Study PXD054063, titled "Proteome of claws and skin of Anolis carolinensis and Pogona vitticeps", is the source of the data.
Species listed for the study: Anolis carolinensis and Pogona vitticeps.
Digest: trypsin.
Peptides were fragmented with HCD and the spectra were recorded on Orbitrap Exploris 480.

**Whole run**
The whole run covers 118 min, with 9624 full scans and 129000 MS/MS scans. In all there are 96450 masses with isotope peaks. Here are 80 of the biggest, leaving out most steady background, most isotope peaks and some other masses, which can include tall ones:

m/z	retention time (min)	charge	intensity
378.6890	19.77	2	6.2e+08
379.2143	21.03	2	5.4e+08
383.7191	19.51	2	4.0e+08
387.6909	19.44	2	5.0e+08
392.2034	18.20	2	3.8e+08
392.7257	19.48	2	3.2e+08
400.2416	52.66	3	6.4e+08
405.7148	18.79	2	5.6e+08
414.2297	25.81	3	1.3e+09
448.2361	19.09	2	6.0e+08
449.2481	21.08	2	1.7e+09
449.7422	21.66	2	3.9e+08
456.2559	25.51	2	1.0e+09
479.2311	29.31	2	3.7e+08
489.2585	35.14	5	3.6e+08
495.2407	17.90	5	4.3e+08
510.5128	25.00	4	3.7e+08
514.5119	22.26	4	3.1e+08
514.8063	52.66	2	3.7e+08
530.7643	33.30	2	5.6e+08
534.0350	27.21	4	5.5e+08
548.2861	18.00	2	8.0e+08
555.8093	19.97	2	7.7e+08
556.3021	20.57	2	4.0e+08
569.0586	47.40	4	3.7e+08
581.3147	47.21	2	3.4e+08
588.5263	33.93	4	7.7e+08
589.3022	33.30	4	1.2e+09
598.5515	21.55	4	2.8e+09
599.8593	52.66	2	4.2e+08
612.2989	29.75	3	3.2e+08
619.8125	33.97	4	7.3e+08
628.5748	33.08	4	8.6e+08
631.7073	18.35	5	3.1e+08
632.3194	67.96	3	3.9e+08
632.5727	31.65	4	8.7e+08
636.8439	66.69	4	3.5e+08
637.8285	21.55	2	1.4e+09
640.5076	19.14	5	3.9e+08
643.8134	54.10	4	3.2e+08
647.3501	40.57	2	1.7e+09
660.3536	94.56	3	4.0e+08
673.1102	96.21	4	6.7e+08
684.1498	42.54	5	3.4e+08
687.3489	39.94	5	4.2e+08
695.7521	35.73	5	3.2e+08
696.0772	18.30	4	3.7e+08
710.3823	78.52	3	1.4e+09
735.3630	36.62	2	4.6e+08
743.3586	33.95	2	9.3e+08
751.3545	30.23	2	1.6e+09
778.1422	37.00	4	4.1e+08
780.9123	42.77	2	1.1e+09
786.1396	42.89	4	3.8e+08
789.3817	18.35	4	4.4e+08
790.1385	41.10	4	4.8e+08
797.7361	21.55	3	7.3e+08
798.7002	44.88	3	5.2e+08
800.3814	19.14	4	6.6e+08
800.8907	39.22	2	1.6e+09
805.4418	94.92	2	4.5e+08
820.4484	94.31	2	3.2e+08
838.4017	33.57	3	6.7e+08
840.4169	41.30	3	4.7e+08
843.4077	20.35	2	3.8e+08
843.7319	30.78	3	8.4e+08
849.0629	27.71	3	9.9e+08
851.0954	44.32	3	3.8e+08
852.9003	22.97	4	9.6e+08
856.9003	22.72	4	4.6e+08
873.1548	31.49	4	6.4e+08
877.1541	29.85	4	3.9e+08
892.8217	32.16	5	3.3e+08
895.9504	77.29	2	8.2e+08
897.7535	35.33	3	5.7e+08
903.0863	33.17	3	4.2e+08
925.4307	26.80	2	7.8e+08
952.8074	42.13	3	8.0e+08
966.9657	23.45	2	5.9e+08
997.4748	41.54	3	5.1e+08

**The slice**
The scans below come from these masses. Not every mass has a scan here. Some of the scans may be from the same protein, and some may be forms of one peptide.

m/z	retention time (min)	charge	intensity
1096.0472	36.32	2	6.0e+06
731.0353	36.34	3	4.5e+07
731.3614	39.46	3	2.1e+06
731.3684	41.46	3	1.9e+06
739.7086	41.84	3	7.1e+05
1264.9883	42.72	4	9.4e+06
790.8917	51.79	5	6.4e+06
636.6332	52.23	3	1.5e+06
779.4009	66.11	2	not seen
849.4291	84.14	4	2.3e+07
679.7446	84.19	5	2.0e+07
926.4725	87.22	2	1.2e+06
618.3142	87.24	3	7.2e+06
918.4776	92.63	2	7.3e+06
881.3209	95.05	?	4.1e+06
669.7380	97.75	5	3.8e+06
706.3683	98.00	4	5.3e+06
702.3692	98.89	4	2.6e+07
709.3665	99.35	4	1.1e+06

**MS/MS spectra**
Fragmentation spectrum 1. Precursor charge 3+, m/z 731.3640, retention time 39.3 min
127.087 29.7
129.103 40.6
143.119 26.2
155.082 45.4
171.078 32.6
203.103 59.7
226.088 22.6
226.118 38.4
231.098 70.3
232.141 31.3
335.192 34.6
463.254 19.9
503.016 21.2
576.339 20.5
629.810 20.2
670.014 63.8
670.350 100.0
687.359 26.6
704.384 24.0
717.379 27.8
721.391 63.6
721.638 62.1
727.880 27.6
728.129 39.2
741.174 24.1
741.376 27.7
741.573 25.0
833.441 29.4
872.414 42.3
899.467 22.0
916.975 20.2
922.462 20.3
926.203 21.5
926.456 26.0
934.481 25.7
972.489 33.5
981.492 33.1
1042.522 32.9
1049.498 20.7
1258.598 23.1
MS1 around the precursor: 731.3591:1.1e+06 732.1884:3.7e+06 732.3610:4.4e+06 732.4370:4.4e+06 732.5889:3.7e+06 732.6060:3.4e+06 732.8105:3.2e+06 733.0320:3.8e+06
Rank 1: TEELNREVATN(deam)TEQLQTSK
Chance of being right: 99%
Interpreted peaks:
129.103 → y1-H2O
203.103 → a2
231.098 → b2
335.192 → y3
463.254 → y4
576.339 → y5
629.810 → b11++
687.359 → y6-NH3
833.441 → y7
872.414 → b7
916.975 → y16++
934.481 → y8
972.489 → y17-H2O++
981.492 → y17++
1042.522 → b9
1258.598 → b11

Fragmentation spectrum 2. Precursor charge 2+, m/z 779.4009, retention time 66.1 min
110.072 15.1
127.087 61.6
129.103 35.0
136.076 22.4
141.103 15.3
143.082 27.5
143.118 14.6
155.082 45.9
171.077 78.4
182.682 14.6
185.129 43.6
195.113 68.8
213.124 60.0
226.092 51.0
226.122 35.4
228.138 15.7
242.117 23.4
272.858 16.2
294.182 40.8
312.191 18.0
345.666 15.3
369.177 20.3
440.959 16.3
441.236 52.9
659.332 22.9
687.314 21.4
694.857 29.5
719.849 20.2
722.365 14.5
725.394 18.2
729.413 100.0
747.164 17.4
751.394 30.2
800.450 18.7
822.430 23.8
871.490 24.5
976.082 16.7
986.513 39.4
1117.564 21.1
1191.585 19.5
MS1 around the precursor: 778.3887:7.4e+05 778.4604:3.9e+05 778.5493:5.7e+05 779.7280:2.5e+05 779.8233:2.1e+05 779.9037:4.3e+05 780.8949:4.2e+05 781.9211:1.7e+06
Rank 1: (+26)-VSVEMDAAPGVDLTK
Chance of being right: 90%
Interpreted peaks:
127.087 → internal PG-CO
129.103 → y1-H2O
143.082 → internal AA
155.082 → internal PG
185.129 → a2
195.113 → b2-H2O
213.124 → b2
294.182 → b3-H2O
312.191 → b3
369.177 → internal PGVD
441.236 → b4
687.314 → b6
729.413 → y7
800.450 → y8
871.490 → y9
986.513 → y10
1117.564 → y11

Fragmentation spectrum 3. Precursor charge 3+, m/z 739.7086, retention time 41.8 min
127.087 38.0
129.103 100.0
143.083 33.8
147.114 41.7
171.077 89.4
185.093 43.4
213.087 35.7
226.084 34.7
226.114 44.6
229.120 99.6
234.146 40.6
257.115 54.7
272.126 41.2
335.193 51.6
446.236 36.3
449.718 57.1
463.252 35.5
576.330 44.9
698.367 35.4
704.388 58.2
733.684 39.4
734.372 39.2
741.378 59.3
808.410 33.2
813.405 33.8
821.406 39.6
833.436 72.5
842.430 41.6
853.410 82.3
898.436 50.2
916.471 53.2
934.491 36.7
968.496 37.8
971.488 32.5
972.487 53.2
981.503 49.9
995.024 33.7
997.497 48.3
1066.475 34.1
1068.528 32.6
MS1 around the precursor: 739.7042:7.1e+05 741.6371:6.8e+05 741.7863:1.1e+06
Compared with scan 1, the neutral mass is about 25.03 Da heavier. Recurring here: scan 1's y3, y4, y5, y7 and y8.
Rank 1: (+26)-TEELNREVATNTEQLQTSK
Chance of being right: 90%
Interpreted peaks:
129.103 → y1-H2O
147.114 → y1
229.120 → a2
234.146 → y2
257.115 → b2
335.193 → y3
449.718 → b7++
463.252 → y4
576.330 → y5
704.388 → y6
821.406 → b14++
833.436 → y7
898.436 → b7
916.471 → y16++
934.491 → y8
972.487 → y17-NH3++
997.497 → b8
1068.528 → b9

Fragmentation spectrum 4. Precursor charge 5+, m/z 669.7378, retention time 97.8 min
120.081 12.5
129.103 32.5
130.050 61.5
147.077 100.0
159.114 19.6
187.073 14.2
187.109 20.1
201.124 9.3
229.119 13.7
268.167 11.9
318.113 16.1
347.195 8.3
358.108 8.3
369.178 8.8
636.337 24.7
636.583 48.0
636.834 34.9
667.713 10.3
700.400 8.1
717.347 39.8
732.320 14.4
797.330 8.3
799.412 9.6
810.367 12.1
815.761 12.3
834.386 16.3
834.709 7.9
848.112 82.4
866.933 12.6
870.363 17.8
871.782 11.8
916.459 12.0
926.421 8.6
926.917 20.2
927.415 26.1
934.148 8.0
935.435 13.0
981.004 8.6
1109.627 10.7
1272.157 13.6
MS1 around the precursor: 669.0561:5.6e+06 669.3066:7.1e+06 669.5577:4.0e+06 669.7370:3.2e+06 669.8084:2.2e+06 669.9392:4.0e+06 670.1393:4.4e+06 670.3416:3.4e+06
Rank 1: VSVEMDAAPGVDLTKVLADMREQYEHLAEK
Chance of being right: 90%
Interpreted peaks:
129.103 → y1-H2O
159.114 → a2
187.109 → b2
268.167 → b3-H2O
318.113 → internal MDA
347.195 → y3
369.178 → internal PGVD
717.347 → y11++
732.320 → b7
810.367 → y13++
815.761 → y21+++
848.112 → y22+++
866.933 → y14++
871.782 → y23+++
916.459 → y15++

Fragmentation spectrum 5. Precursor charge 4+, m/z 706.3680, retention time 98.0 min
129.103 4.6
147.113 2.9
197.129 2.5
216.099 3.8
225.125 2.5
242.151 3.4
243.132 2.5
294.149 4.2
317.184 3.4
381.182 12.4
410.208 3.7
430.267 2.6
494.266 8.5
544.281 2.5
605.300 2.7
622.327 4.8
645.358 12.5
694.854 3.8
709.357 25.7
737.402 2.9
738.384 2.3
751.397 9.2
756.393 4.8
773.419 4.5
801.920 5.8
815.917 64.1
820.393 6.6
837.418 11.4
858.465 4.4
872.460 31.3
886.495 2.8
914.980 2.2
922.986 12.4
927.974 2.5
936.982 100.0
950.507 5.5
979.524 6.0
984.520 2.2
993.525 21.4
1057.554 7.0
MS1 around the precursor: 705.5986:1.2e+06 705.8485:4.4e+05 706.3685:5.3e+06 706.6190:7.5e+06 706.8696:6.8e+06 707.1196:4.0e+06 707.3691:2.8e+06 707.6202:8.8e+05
Rank 1: SEISELRRTMQGLEIELQSQLSM(ox)K
Chance of being right: 99%
Interpreted peaks:
129.103 → y1-H2O
147.113 → y1
216.099 → internal QS
242.151 → internal LQ
294.149 → y2
317.184 → y3-CH4SO
381.182 → y3
410.208 → y7-H2O++
430.267 → y4-CH4SO
494.266 → y4
544.281 → b14+++
605.300 → y5-NH3
622.327 → y5
645.358 → y6-CH4SO
694.854 → b12++
709.357 → y6
751.397 → b13++
773.419 → y7-CH4SO
815.917 → b14++
820.393 → y7-NH3
837.418 → y7
872.460 → b15++
927.974 → b16-H2O++
936.982 → b16++
950.507 → y8
984.520 → b17-H2O++
993.525 → b17++
1057.554 → b18++

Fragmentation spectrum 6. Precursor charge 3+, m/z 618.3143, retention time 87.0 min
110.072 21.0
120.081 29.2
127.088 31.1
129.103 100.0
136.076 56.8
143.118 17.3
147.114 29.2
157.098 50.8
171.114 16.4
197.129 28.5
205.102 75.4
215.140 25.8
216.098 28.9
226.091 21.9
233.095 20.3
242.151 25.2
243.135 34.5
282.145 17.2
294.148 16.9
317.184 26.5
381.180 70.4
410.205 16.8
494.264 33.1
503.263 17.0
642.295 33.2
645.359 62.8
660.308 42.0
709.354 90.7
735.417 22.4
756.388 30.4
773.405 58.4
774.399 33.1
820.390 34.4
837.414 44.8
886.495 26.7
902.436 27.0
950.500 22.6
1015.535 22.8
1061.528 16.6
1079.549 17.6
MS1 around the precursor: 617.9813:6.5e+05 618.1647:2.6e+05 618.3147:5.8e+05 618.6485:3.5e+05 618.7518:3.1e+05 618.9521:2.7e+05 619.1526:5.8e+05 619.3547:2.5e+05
Rank 1: TMQGLEIELQSQLSM(ox)K isolated at M+1
Chance of being right: 99%
Interpreted peaks:
129.103 → y1-H2O
143.118 → internal GL-CO
147.114 → y1
171.114 → internal GL
205.102 → a2
215.140 → internal LE-CO
216.098 → internal QS
233.095 → b2
242.151 → internal LQ
243.135 → internal LE
294.148 → y2
317.184 → y3-CH4SO
381.180 → y3
410.205 → y7-H2O++
494.264 → y4
642.295 → b6-H2O
645.359 → y6-CH4SO
660.308 → b6
709.354 → y6
820.390 → y7-NH3
837.414 → y7
886.495 → y8-CH4SO
902.436 → b8
950.500 → y8
1061.528 → y9-H2O
1079.549 → y9

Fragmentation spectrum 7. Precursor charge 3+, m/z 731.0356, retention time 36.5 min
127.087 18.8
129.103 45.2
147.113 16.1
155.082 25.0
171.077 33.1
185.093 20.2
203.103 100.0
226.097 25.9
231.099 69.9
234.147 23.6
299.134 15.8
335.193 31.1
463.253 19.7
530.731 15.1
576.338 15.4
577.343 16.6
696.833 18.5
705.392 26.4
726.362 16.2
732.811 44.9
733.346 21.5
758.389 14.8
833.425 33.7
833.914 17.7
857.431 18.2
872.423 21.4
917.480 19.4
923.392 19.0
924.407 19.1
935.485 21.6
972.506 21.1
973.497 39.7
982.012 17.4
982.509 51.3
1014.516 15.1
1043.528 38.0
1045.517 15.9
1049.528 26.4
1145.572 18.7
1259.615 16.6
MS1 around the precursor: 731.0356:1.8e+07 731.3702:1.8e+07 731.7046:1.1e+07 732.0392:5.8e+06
Relative to scan 1, this peptide measures about 0.99 Da lighter. Recurring here: that scan's b2, b7, y3, y4, y5 and y7.
Rank 1: TEELNREVATNTEQLQTSK
Chance of being right: 95%
Interpreted peaks:
129.103 → y1-H2O
147.113 → y1
203.103 → a2
231.099 → b2
234.147 → y2
335.193 → y3
463.253 → y4
576.338 → y5
833.425 → y7
872.423 → b7
972.506 → y17-NH3++
1045.517 → y18++

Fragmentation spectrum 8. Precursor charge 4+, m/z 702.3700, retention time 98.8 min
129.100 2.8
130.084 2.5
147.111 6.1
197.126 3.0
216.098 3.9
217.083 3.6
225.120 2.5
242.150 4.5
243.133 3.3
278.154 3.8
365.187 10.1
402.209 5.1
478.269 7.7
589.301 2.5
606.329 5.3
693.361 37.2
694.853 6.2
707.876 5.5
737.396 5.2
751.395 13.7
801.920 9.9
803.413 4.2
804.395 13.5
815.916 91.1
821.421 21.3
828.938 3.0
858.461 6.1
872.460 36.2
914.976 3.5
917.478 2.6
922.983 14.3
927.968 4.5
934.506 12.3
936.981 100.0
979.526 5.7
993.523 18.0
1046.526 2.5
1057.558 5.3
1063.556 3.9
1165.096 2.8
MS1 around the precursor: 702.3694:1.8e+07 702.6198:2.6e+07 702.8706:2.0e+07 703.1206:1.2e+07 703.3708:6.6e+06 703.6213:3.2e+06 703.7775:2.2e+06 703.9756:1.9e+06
Relative to scan 5, this peptide measures about 15.99 Da lighter. The peaks in common include scan 5's b12++, b13++, b14++, b15++, b16++, b17++ and b18++. Shifted by that mass: that scan's y2 to 278.154, y3 to 365.187, y4 to 478.269, y5 to 606.329, y6 to 693.361.
Rank 1: SEISELRRTMQGLEIELQSQLSMK
Chance of being right: 99%
Interpreted peaks:
130.084 → y1-NH3
216.098 → internal QS
217.083 → b2
242.150 → internal LQ
243.133 → internal EI
278.154 → y2
365.187 → y3
402.209 → y7-H2O++
478.269 → y4
589.301 → y5-NH3
606.329 → y5
693.361 → y6
694.853 → b12++
751.395 → b13++
803.413 → y7-H2O
804.395 → y7-NH3
815.916 → b14++
821.421 → y7
872.460 → b15++
917.478 → y8-NH3
927.968 → b16-H2O++
934.506 → y8
936.981 → b16++
993.523 → b17++
1046.526 → y9-NH3
1057.558 → b18++
1063.556 → y9
1165.096 → b20++

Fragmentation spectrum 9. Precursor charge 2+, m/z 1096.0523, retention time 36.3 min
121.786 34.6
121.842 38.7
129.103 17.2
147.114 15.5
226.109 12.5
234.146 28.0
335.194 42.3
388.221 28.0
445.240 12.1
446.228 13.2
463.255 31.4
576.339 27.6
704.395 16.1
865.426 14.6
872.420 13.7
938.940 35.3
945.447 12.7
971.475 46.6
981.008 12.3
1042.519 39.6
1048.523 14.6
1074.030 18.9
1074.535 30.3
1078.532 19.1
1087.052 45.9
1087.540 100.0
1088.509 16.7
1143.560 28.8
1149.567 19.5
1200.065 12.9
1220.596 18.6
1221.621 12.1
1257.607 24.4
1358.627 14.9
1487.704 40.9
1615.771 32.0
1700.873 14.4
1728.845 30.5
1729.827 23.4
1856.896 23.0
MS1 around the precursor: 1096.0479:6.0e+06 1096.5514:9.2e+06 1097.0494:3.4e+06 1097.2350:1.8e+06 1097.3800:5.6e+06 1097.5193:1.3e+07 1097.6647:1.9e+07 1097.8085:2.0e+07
Same neutral mass as scan 7, in a different charge state and at about the same time. Recurring here: scan 7's b7, y1, y2, y3, y4 and y5.
Rank 1: TEELNREVATNTEQLQTSK
Chance of being right: 95%
Interpreted peaks:
129.103 → y1-H2O
147.114 → y1
234.146 → y2
335.194 → y3
445.240 → y4-H2O
446.228 → y4-NH3
463.255 → y4
576.339 → y5
704.395 → y6
872.420 → b7
971.475 → b8
981.008 → y17++
1042.519 → b9
1048.523 → y9
1087.052 → p-H2O++
1087.540 → p-NH3++
1143.560 → b10
1149.567 → y10
1220.596 → y11
1257.607 → b11
1487.704 → b13
1615.771 → b14
1700.873 → y15-H2O
1728.845 → b15
1856.896 → b16

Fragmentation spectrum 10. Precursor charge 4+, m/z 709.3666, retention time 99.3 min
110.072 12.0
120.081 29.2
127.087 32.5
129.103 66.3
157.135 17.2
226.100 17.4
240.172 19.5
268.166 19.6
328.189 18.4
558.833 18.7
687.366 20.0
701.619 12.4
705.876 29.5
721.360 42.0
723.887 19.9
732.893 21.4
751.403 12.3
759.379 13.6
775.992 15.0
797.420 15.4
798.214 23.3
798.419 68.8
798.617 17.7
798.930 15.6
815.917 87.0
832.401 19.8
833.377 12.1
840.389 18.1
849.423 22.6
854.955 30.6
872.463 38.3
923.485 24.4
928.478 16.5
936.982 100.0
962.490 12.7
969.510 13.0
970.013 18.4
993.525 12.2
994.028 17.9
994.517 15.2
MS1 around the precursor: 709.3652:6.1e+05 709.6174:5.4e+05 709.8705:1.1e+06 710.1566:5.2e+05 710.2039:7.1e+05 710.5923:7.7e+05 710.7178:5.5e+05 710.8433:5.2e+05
Rank 1: SEISELRRTMQGLEIELQS(fo)QLSMK
Chance of being right: 20%
Other contenders: SEISELRRTMQGLEIELQSQLS(fo)MK 20%; something unlisted 60%
The fragments leave the site open.
Interpreted peaks, taking the likeliest candidate:
129.103 → y1-H2O
721.360 → y6
723.887 → y12++
751.403 → b13++
797.420 → b7-H2O
798.419 → b7-NH3
815.917 → b14++
832.401 → y7-NH3
849.423 → y7
872.463 → b15++
928.478 → b16-NH3++
936.982 → b16++
962.490 → y8
993.525 → b17++
994.028 → b17++ iso1

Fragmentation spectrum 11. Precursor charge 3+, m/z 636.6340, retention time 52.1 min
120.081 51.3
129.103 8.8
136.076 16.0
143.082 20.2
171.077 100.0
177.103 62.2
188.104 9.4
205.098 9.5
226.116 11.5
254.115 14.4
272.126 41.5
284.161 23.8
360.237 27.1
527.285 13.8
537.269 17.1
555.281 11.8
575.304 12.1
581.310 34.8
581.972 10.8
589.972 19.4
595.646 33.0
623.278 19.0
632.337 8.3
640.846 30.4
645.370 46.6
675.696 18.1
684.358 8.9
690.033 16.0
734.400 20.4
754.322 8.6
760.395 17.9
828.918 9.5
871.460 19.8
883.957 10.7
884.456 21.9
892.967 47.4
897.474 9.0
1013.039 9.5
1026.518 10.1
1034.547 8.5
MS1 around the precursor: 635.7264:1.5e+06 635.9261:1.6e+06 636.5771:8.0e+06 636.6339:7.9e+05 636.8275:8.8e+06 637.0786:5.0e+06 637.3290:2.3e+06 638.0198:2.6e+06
Rank 1: NHEELMQEYSTQLTGK
Chance of being right: 90%
Interpreted peaks:
129.103 → y1-H2O
136.076 → imm. Y
623.278 → b5
734.400 → y7
754.322 → b6
897.474 → y8
1026.518 → y9

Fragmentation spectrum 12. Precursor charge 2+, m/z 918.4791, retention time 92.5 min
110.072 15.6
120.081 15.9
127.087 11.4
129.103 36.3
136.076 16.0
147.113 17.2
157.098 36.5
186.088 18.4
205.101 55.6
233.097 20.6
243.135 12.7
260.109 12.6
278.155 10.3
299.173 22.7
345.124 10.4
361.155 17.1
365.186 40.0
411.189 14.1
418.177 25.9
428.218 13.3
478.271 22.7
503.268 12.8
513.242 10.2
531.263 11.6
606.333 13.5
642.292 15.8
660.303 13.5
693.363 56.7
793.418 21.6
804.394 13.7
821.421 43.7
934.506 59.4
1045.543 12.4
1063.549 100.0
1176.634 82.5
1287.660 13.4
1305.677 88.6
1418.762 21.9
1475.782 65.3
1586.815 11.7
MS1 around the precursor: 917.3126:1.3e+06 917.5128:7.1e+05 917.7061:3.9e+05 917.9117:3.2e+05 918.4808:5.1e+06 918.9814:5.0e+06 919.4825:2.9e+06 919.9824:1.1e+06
Relative to scan 8, the neutral mass is about 970.51 Da lighter. Recurring here: scan 8's y2, y3, y4, y5, y6, y7, y8 and y9.
Rank 1: TMQGLEIELQSQLSMK
Chance of being right: 90%
Interpreted peaks:
129.103 → y1-H2O
147.113 → y1
186.088 → internal QG
205.101 → a2
233.097 → b2
243.135 → internal LE
260.109 → internal MQ
278.155 → y2
299.173 → internal QGL
361.155 → b3
365.186 → y3
418.177 → b4
428.218 → internal QGLE
478.271 → y4
503.268 → a5
531.263 → b5
606.333 → y5
642.292 → b6-H2O
660.303 → b6
693.363 → y6
793.418 → y14-H2O++
804.394 → y7-NH3
821.421 → y7
934.506 → y8
1045.543 → y9-H2O
1063.549 → y9
1176.634 → y10
1287.660 → y11-H2O
1305.677 → y11
1418.762 → y12
1475.782 → y13
1586.815 → y14-NH3

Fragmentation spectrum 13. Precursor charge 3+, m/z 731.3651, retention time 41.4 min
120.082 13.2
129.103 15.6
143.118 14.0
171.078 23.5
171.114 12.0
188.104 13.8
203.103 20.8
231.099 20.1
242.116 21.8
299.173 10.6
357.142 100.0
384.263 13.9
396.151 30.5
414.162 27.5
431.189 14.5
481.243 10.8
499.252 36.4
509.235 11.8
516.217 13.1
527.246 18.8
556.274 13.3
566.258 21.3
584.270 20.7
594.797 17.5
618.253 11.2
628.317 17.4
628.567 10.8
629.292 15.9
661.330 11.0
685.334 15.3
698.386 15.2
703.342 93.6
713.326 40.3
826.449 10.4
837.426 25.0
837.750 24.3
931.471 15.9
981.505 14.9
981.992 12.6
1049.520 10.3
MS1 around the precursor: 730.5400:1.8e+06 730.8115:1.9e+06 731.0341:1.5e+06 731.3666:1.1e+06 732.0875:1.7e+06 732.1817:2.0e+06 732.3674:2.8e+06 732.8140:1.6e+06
Rank 1: TEELNREVATN(deam)TEQLQTSK
Chance of being right: 25%
Other contenders: something unlisted 75%
Interpreted peaks:
129.103 → y1-H2O
203.103 → a2
231.099 → b2
981.505 → y17++
1049.520 → y9

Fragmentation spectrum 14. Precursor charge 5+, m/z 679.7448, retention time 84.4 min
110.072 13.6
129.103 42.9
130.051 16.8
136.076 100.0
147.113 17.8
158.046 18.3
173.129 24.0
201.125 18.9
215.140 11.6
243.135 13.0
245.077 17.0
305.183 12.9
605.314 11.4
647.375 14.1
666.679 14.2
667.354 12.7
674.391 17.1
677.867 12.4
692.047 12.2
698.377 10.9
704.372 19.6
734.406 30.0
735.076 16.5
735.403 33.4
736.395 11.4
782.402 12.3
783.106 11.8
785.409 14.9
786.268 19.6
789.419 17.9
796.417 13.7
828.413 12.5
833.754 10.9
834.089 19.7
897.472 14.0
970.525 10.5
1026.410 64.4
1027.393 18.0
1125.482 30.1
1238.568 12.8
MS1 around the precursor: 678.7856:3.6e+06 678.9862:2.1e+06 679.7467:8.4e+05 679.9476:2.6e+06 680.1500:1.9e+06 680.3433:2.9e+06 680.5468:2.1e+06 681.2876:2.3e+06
Rank 1: IEGLKEDLAYLNKNHEELMQEYSTQLTGK
Chance of being right: 90%
Interpreted peaks:
110.072 → imm. H
129.103 → y1-H2O
136.076 → imm. Y
147.113 → y1
201.125 → y4-NH3++
215.140 → a2
243.135 → b2
305.183 → y3
647.375 → y6
734.406 → y7
735.403 → b13-H2O++
785.409 → b7
897.472 → y8

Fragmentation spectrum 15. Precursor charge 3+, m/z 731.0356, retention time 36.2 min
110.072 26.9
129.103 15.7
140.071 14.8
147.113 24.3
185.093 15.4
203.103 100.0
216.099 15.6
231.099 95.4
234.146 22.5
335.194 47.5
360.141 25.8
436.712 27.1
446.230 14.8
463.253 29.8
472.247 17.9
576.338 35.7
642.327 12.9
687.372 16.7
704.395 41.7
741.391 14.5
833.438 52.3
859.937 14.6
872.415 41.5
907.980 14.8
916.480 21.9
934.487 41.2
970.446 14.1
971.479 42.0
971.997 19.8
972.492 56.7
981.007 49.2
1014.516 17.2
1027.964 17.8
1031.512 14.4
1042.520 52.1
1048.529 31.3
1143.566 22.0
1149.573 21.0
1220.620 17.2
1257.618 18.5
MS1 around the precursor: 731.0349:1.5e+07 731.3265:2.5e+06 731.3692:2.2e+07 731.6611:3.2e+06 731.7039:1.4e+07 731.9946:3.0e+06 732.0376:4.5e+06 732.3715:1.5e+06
Same precursor as scan 7 and at about the same time. Recurring here: scan 7's b2, b7, y1, y2, y3, y4, y5 and y7.
Rank 1: TEELNREVATNTEQLQTSK
Chance of being right: 95%
Interpreted peaks:
129.103 → y1-H2O
147.113 → y1
203.103 → a2
216.099 → internal TN
231.099 → b2
234.146 → y2
335.194 → y3
360.141 → b3
436.712 → b7++
446.230 → y4-NH3
463.253 → y4
576.338 → y5
687.372 → y6-NH3
704.395 → y6
833.438 → y7
859.937 → y15++
872.415 → b7
916.480 → y16++
934.487 → y8
971.479 → b8
971.997 → y17-H2O++
972.492 → y17-NH3++
981.007 → y17++
1031.512 → y9-NH3
1042.520 → b9
1048.529 → y9
1143.566 → b10
1149.573 → y10
1220.620 → y11
1257.618 → b11

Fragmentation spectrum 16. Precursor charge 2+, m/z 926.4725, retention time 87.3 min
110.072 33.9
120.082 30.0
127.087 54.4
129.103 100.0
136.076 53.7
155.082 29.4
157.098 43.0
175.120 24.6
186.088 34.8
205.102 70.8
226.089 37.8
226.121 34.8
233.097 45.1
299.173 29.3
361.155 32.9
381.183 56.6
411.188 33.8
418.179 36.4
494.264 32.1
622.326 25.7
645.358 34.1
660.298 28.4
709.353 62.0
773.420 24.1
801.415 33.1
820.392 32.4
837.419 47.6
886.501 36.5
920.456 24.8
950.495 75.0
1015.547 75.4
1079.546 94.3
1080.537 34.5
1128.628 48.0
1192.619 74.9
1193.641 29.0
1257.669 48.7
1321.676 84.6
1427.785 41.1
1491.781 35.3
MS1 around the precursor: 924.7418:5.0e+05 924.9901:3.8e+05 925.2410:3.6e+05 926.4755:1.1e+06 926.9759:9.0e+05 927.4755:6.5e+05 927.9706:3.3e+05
Relative to scan 12, this peptide measures about 15.99 Da heavier. Recurring here: that scan's b2, b3, b4 and b6. Moved by the same mass: scan 12's y3 to 381.183, y4 to 494.264, y5 to 622.326, y6 to 709.353, y7 to 837.419.
Rank 1: TMQGLEIELQSQLSM(ox)K
Chance of being right: 99%
Interpreted peaks:
129.103 → y1-H2O
186.088 → internal QG
205.102 → a2
233.097 → b2
299.173 → internal QGL
361.155 → b3
381.183 → y3
418.179 → b4
494.264 → y4
622.326 → y5
645.358 → y6-CH4SO
660.298 → b6
709.353 → y6
773.420 → y7-CH4SO
801.415 → y14-H2O++
820.392 → y7-NH3
837.419 → y7
886.501 → y8-CH4SO
950.495 → y8
1015.547 → y9-CH4SO
1079.546 → y9
1128.628 → y10-CH4SO
1192.619 → y10
1257.669 → y11-CH4SO
1321.676 → y11
1427.785 → y13-CH4SO
1491.781 → y13

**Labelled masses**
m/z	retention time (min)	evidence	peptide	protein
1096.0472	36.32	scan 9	TEELNREVATNTEQLQTSK	Keratin, type I cytoskeletal 19-like (A0ABM5GRU0) (or a close relative)
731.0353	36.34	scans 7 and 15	TEELNREVATNTEQLQTSK	Keratin, type I cytoskeletal 19-like (A0ABM5GRU0) (or a close relative)
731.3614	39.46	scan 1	TEELNREVATN(deam)TEQLQTSK	Keratin, type I cytoskeletal 19-like (A0ABM5GRU0) (or a close relative)
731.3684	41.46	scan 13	TEELNREVATN(deam)TEQLQTSK (only a guess)	Keratin, type I cytoskeletal 19-like (A0ABM5GRU0) (or a close relative), if the peptide is right
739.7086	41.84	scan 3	(+26)-TEELNREVATNTEQLQTSK	Keratin, type I cytoskeletal 19-like (A0ABM5GRU0) (or a close relative)
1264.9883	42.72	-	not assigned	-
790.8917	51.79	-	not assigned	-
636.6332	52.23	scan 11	NHEELMQEYSTQLTGK	Keratin, type I cytoskeletal 19-like (A0ABM5GRU0) (or a close relative)
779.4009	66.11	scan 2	(+26)-VSVEMDAAPGVDLTK	Keratin, type I cytoskeletal 19-like (A0ABM5GRU0) (or a close relative)
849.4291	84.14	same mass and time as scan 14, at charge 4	IEGLKEDLAYLNKNHEELMQEYSTQLTGK	Keratin, type I cytoskeletal 19-like (A0ABM5GRU0) (or a close relative)
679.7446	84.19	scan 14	IEGLKEDLAYLNKNHEELMQEYSTQLTGK	Keratin, type I cytoskeletal 19-like (A0ABM5GRU0) (or a close relative)
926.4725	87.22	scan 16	TMQGLEIELQSQLSM(ox)K	Keratin, type I cytoskeletal 19-like (A0ABM5GRU0) (or a close relative)
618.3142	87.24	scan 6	TMQGLEIELQSQLSM(ox)K isolated at M+1	Keratin, type I cytoskeletal 19-like (A0ABM5GRU0) (or a close relative)
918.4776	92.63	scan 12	TMQGLEIELQSQLSMK	Keratin, type I cytoskeletal 19-like (A0ABM5GRU0) (or a close relative)
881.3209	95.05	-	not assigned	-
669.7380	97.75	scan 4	VSVEMDAAPGVDLTKVLADMREQYEHLAEK	Keratin, type I cytoskeletal 19-like (A0ABM5GRU0) (or a close relative)
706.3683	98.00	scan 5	SEISELRRTMQGLEIELQSQLSM(ox)K	Keratin, type I cytoskeletal 19-like (A0ABM5GRU0) (or a close relative)
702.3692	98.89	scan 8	SEISELRRTMQGLEIELQSQLSMK	Keratin, type I cytoskeletal 19-like (A0ABM5GRU0) (or a close relative)
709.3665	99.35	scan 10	SEISELRRTMQGLEIELQS(fo)QLSMK (only a guess)	Keratin, type I cytoskeletal 19-like (A0ABM5GRU0) (or a close relative), if the peptide is right

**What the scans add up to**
- Scans 1, 2, 3, 4, 5, 6, 7, 8, 9, 11, 12, 14, 15 and 16: 7 peptides of Keratin, type I cytoskeletal 19-like (LOC110074850, A0ABM5GRU0). These scans cover residues 275-333 and 346-388 of its 518 residues. Scans 10 and 13 may belong here too.